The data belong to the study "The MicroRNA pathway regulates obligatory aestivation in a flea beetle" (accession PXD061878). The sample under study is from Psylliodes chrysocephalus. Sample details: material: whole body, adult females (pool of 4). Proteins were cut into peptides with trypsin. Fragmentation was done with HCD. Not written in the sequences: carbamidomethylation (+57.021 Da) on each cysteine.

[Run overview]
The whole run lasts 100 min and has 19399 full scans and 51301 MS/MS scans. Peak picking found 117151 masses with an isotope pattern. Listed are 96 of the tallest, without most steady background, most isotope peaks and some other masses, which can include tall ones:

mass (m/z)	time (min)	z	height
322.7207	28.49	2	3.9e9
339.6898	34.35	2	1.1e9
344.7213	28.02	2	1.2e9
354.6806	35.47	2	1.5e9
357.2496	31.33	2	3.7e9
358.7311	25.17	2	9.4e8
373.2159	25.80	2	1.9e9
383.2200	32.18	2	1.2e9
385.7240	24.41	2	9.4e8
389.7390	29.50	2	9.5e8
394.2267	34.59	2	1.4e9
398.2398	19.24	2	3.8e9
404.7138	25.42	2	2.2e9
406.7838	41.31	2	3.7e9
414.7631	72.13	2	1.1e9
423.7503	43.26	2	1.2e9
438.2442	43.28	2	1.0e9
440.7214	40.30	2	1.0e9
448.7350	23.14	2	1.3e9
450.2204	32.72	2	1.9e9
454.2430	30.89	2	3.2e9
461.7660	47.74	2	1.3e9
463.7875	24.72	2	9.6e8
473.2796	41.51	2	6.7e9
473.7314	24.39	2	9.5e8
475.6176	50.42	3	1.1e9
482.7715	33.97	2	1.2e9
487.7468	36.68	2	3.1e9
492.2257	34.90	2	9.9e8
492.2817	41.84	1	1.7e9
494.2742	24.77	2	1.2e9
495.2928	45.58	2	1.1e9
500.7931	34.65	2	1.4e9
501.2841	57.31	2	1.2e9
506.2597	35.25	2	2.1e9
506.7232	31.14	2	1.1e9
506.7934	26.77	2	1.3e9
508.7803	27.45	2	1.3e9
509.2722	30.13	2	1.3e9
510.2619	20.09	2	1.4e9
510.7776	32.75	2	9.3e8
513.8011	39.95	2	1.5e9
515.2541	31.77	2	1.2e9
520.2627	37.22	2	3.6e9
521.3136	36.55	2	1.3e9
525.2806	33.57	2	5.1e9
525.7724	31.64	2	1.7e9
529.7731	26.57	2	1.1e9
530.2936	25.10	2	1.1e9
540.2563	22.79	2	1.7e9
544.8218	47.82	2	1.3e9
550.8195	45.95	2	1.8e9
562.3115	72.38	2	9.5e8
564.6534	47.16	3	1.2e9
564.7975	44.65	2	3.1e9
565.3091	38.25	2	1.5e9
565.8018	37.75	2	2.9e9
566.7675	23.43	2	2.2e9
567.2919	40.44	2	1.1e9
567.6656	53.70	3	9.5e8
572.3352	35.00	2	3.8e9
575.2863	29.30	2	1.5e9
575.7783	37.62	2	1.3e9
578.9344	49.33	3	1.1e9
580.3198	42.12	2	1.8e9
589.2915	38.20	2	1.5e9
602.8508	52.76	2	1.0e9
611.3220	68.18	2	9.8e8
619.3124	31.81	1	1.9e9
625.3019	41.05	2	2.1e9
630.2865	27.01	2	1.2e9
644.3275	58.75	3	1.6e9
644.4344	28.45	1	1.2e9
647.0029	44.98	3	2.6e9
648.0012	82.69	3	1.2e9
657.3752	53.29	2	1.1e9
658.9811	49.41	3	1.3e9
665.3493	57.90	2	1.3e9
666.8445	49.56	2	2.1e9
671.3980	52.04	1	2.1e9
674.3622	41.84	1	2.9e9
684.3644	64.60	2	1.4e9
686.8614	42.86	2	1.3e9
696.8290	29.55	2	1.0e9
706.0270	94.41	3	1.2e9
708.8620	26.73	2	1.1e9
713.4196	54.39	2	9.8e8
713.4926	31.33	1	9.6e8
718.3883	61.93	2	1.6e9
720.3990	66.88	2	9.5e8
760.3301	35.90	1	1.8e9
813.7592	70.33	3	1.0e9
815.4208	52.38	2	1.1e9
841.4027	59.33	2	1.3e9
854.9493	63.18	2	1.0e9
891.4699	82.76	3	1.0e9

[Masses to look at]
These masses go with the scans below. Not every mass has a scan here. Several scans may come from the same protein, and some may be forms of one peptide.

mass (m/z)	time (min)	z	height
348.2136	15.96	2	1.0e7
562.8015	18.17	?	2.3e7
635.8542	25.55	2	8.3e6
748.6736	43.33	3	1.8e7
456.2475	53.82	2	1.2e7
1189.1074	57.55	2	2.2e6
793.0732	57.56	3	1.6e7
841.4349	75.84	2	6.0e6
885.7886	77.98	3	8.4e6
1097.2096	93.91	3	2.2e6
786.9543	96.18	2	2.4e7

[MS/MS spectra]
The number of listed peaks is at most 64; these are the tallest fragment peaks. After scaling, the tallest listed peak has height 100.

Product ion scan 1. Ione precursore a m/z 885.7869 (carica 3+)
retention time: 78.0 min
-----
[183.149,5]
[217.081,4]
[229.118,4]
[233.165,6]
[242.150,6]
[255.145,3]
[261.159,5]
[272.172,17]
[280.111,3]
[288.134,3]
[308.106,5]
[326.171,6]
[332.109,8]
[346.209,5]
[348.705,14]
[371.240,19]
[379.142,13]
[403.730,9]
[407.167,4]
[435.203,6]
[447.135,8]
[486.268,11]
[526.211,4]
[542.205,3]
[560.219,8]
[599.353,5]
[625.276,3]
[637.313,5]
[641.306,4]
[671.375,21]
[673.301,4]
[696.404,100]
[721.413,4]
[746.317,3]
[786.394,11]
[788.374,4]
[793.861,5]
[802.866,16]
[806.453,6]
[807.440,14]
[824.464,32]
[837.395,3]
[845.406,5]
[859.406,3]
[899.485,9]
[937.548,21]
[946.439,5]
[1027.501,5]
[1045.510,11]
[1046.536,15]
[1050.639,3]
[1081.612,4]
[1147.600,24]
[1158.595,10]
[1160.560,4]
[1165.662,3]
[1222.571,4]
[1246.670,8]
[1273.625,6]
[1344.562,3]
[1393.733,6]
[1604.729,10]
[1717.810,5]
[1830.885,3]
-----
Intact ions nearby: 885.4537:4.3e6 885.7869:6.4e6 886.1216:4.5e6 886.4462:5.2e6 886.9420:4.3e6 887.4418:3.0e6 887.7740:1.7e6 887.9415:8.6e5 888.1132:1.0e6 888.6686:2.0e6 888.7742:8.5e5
Peak assignments:
272.172 y2 +PR
371.240 y3 +V
486.268 y4 +D
599.353 y5 +I
696.404 y6 +P
348.705 y6²⁺
824.464 y7 +Q
937.548 y8 +L
1050.639 y9 +L
1165.662 y10 +D
261.159 b2 +IF
641.306 b5 +DQH
788.374 b6 +F
946.439 b8 +GT
1045.510 b9 +V
1158.595 b10 +L
1273.625 b11 +D
637.313 b11²⁺
1604.729 b14 +TDD
802.866 b14²⁺
1717.810 b15 +L
859.406 b15²⁺
1830.885 b16 +L
255.145 y2-NH3
806.453 y7-H2O
807.440 y7-NH3
403.730 y7-H2O²⁺
1027.501 b9-H2O
793.861 b14-H2O²⁺
233.165 a2
217.081 internal DT
229.118 internal LD
242.150 internal LQ
326.171 internal PID
332.109 internal DTD
447.135 internal DTDD
Best candidate: IFDQHFGTVLDTDDLLQPIDVPR isolated at M+1
Conf.: 99%
Source protein: SHSP domain-containing protein (PSYICH_LOCUS5538, A0A9P0CQM6)

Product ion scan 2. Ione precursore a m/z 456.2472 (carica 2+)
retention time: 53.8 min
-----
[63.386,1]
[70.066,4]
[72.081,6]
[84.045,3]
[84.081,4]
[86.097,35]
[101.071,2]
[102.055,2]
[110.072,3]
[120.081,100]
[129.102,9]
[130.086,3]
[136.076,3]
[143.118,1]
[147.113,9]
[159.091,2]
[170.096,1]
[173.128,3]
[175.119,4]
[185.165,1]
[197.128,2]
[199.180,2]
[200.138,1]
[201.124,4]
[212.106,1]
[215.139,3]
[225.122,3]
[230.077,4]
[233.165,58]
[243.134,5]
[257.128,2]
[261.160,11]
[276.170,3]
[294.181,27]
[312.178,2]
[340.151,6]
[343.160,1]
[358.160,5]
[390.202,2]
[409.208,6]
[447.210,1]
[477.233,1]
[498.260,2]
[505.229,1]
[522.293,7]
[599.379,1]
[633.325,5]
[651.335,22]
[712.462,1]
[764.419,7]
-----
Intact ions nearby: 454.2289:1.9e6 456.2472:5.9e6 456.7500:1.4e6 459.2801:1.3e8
Peak assignments:
147.113 y1 +K
294.181 y2 +F
409.208 y3 +D
522.293 y4 +L
651.335 y5 +E
764.419 y6 +L
261.160 b2 +FL
390.202 b3 +E
129.102 y1-H2O
130.086 y1-NH3
276.170 y2-H2O
633.325 y5-H2O
233.165 a2
215.139 internal LE-CO
225.122 internal LE-H2O
243.134 internal LE
340.151 internal ELD-H2O
358.160 internal ELD
505.229 internal ELDF
84.045 imm E-H2O
84.081 imm K-NH3
86.097 imm L/I
102.055 imm E
120.081 imm F
Best candidate: FLELDFK
Conf.: 99%
Source protein: Serpin domain-containing protein (PSYICH_LOCUS15020, A0A9P0GGI6)

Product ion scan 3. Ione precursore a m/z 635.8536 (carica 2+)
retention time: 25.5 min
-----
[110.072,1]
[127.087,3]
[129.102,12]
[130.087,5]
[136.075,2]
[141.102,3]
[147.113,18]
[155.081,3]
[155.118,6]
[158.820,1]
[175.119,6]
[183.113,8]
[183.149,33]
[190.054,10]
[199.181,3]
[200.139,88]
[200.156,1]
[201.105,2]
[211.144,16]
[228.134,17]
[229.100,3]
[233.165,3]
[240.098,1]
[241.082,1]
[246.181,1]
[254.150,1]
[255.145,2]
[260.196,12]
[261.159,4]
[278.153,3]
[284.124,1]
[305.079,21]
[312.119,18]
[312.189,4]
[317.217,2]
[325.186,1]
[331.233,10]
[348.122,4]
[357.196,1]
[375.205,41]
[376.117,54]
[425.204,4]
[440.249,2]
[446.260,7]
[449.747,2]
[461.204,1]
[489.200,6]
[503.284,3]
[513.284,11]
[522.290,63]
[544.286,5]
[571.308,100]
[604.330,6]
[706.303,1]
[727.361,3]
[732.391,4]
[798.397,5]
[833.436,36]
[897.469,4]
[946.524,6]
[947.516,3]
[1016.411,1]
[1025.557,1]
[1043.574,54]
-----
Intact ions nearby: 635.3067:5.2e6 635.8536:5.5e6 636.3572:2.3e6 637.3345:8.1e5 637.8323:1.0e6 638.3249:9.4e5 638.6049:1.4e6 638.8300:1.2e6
Peak assignments:
147.113 y1 +K
246.181 y2 +V
317.217 y3 +A
446.260 y4 +E
503.284 y5 +G
604.330 y6 +T
732.391 y7 +Q
833.436 y8 +T
946.524 y9 +I
1043.574 y10 +P
522.290 y10²⁺
228.134 b2 +NI
325.186 b3 +P
129.102 y1-H2O
130.087 y1-NH3
1025.557 y10-H2O
513.284 y10-H2O²⁺
200.139 a2
183.149 internal IP-CO
211.144 internal IP
312.189 internal PIT
440.249 internal PITQ
Best candidate: NIPITQTGEAVK
Conf.: 99%
Source protein: SHSP domain-containing protein (PSYICH_LOCUS5538, A0A9P0CQM6)

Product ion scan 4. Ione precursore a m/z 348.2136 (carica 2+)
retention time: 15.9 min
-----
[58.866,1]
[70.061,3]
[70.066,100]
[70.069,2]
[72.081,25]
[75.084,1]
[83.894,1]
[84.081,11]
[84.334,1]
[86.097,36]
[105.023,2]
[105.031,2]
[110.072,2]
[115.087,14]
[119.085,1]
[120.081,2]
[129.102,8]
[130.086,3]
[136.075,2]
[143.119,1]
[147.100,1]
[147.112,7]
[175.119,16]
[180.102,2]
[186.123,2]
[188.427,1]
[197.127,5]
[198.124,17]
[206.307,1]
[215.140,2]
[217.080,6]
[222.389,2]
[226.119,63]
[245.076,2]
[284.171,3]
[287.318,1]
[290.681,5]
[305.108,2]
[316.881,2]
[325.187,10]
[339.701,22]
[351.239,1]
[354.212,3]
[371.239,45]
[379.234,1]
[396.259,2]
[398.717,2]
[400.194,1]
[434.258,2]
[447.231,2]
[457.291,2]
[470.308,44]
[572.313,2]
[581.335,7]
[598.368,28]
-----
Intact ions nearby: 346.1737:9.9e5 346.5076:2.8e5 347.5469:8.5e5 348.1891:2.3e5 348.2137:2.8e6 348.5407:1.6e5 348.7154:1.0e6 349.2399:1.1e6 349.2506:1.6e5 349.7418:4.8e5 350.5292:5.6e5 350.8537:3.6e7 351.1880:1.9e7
Peak assignments: -
Best candidate: not identified

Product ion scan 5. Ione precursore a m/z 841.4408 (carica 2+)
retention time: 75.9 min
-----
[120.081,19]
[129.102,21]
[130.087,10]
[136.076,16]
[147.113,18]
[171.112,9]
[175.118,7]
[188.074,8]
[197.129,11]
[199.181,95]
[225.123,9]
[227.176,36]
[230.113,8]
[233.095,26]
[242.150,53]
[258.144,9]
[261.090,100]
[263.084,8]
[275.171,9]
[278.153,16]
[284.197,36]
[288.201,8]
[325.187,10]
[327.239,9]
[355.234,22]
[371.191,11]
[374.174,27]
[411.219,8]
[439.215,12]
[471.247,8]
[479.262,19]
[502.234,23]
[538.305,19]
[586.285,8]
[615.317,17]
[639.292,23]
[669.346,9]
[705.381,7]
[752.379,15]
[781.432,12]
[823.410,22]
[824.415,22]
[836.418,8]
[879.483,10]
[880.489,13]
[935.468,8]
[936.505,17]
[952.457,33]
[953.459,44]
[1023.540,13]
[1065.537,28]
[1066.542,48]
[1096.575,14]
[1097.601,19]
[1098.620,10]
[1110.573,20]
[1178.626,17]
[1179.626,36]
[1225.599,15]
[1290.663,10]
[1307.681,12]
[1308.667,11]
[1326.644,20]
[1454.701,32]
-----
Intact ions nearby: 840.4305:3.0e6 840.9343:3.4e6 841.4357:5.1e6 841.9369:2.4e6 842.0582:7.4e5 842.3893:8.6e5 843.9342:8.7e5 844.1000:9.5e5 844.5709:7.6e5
Peak assignments:
147.113 y1 +K
278.153 y2 +M
538.305 y4 +FL
669.346 y5 +M
879.483 y7 +PL
936.505 y8 +G
1023.540 y9 +S
1110.573 y10 +S
1225.599 y11 +D
1326.644 y12 +T
1454.701 y14 +GA
227.176 b2 +II
284.197 b3 +G
355.234 b4 +A
129.102 y1-H2O
130.087 y1-NH3
199.181 a2
327.239 a4
230.113 internal GAT
242.150 internal IGA
120.081 imm F
880.489 y7 iso1
Best candidate: IIGATDSSGPLMFLMK isolated at M+1
Conf.: 99%
Source protein: Chromo domain-containing protein (PSYICH_LOCUS14900, A0A9P0D3A6)

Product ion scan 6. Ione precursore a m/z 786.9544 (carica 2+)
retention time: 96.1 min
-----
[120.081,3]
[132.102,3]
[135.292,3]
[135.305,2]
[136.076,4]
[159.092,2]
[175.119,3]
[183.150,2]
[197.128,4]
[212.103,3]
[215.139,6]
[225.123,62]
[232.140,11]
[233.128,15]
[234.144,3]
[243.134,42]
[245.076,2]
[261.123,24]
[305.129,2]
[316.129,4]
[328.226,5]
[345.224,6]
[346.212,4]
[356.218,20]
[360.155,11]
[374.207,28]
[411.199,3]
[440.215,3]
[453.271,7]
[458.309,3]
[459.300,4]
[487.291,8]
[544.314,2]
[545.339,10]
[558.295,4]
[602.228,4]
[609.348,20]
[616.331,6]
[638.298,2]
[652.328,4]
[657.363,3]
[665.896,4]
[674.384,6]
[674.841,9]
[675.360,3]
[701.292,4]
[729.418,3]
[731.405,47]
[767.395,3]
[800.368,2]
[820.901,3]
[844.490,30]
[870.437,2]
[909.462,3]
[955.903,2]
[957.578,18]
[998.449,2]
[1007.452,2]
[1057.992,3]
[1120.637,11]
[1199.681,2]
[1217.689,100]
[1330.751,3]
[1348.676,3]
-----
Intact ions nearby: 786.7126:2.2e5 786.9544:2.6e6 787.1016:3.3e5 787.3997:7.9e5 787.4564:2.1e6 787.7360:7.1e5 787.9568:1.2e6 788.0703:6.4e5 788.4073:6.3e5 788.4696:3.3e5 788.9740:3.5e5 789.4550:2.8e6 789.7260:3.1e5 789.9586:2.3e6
Peak assignments:
175.119 y1 +R
232.140 y2 +G
345.224 y3 +L
458.309 y4 +L
545.339 y5 +S
674.384 y6 +E
731.405 y7 +G
844.490 y8 +L
957.578 y9 +L
1120.637 y10 +Y
1217.689 y11 +P
609.348 y11²⁺
665.896 y12²⁺ +L
243.134 b2 +[+42.0106]-SI
356.218 b3 +L
453.271 b4 +P
616.331 b5 +Y
729.418 b6 +L
657.363 y6-NH3
1199.681 y11-H2O
225.123 b2-H2O
215.139 a2
328.226 a3
233.128 internal PY-CO
261.123 internal PY
374.207 internal LPY
487.291 internal ILPY
544.314 internal PYLLG
136.076 imm Y
Best candidate: [+42.0106]-SILPYLLGESLLGR
Conf.: 99%
Source protein: SHSP domain-containing protein (PSYICH_LOCUS5538, A0A9P0CQM6)

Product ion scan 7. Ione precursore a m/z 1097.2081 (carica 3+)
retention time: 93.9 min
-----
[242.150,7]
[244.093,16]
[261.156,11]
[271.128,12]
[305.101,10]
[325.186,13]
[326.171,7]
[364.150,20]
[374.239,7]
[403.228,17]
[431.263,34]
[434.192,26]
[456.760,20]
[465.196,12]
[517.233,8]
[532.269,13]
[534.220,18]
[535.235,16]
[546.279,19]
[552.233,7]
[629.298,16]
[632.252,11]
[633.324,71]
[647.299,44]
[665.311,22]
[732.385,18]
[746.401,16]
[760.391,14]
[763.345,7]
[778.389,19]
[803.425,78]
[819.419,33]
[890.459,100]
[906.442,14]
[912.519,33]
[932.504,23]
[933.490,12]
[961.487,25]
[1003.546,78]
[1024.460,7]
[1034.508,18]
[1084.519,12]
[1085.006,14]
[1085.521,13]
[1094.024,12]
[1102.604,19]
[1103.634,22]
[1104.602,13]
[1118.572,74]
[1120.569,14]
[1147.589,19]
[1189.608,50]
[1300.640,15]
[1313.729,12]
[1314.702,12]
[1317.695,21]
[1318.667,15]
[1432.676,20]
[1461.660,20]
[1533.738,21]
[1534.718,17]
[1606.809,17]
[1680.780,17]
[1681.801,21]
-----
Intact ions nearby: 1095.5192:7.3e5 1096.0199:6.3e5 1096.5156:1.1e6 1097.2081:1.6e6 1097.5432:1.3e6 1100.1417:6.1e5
Peak assignments:
374.239 y4
431.263 y5 +G
546.279 y6 +D
633.324 y7 +S
746.401 y8 +I
803.425 y9 +G
890.459 y10 +S
1003.546 y11 +L
1118.572 y12 +D
1189.608 y13 +A
1432.676 y15 +N[+0.9840]Q
1533.738 y16 +T
1680.780 y17 +F
364.150 b3 +TDF
465.196 b4 +T
552.233 b5 +S
665.311 b6 +I
778.389 b7 +L
906.442 b8 +Q
1034.508 b9 +Q
1147.589 b10 +L
1300.640 y14-NH3
534.220 b5-H2O
647.299 b6-H2O
760.391 b7-H2O
242.150 internal LQ
244.093 internal N[+0.9840]Q
Best candidate: TDFTSILQQLGATTMFTN[+0.9840]QADLSGISDGGGLK isolated at M+1
Conf.: 60%
Alternatives: TDFTSILQQLGATTMFTNQ[+0.9840]ADLSGISDGGGLK isolated at M+1 (prob. 25%); anything else (prob. 15%)
Source protein: Serpin domain-containing protein (PSYICH_LOCUS15020, A0A9P0GGI6)

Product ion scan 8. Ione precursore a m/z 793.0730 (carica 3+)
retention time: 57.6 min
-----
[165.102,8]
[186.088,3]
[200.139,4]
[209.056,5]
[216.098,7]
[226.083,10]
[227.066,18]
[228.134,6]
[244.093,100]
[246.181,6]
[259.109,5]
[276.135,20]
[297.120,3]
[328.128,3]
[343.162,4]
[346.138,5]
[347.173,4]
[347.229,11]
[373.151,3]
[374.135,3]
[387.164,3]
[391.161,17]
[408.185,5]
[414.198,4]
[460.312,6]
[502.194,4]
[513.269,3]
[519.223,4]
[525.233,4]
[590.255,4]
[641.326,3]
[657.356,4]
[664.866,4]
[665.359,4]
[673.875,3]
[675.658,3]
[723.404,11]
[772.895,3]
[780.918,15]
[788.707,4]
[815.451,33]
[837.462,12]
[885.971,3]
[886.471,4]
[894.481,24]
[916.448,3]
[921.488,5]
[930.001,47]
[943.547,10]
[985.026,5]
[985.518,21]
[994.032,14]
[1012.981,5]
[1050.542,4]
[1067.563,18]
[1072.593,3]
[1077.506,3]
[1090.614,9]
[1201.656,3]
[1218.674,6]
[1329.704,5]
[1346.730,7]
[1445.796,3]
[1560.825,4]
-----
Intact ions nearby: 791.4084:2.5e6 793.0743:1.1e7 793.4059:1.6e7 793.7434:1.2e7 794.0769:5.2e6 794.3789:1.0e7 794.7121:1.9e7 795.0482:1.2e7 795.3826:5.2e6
Peak assignments:
246.181 y2 +VK
347.229 y3 +T
460.312 y4 +I
815.451 y7 +PEE
943.547 y8 +K
1090.614 y9 +F
1218.674 y10 +Q
1346.730 y11 +Q
673.875 y11²⁺
1445.796 y12 +V
723.404 y12²⁺
1560.825 y13 +D
780.918 y13²⁺
837.462 y14²⁺ +L
894.481 y15²⁺ +N
930.001 y16²⁺ +A
994.032 y17²⁺ +Q
1067.563 y18²⁺ +F
244.093 b2 +DQ
391.161 b3 +F
519.223 b4 +Q
590.255 b5 +A
1201.656 y10-NH3
1329.704 y11-NH3
664.866 y11-H2O²⁺
665.359 y11-NH3²⁺
885.971 y15-NH3²⁺
921.488 y16-NH3²⁺
985.026 y17-H2O²⁺
985.518 y17-NH3²⁺
226.083 b2-H2O
227.066 b2-NH3
373.151 b3-H2O
374.135 b3-NH3
502.194 b4-NH3
216.098 a2
186.088 internal AN
200.139 internal NL-CO
228.134 internal NL
276.135 internal QF
343.162 internal NLD
347.173 internal FQA
414.198 internal ANLD
886.471 y15-NH3²⁺ iso1
Best candidate: DQFQANLDVQQFKPEEITVK
Conf.: 99%
Source protein: SHSP domain-containing protein (PSYICH_LOCUS5538, A0A9P0CQM6)

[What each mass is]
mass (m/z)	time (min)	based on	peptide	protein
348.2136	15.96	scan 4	no label	-
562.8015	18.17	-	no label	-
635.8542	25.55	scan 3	NIPITQTGEAVK	SHSP domain-containing protein (A0A9P0CQM6)
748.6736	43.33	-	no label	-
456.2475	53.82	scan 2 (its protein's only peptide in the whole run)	FLELDFK	Serpin domain-containing protein (A0A9P0GGI6) (rests on one peptide)
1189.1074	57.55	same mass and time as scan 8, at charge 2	DQFQANLDVQQFKPEEITVK	SHSP domain-containing protein (A0A9P0CQM6)
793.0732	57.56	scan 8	DQFQANLDVQQFKPEEITVK	SHSP domain-containing protein (A0A9P0CQM6)
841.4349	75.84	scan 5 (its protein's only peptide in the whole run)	IIGATDSSGPLMFLMK isolated at M+1	Chromo domain-containing protein (A0A9P0D3A6) (rests on one peptide)
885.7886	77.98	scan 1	IFDQHFGTVLDTDDLLQPIDVPR isolated at M+1	SHSP domain-containing protein (A0A9P0CQM6)
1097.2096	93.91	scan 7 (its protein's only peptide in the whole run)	TDFTSILQQLGATTMFTN[+0.9840]QADLSGISDGGGLK isolated at M+1 (uncertain)	Serpin domain-containing protein (A0A9P0GGI6) (rests on one peptide)
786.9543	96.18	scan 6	[+42.0106]-SILPYLLGESLLGR	SHSP domain-containing protein (A0A9P0CQM6)

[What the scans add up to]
- Scans 1, 3, 6 and 8: 4 peptides of SHSP domain-containing protein (PSYICH_LOCUS5538, A0A9P0CQM6). These scans cover residues 2-15, 25-47, 78-97 and 164-175 of its 186 residues.
- Scans 2 and 7: 2 peptides of Serpin domain-containing protein (PSYICH_LOCUS15020, A0A9P0GGI6). These scans cover residues 234-240 and 291-322 of its 388 residues.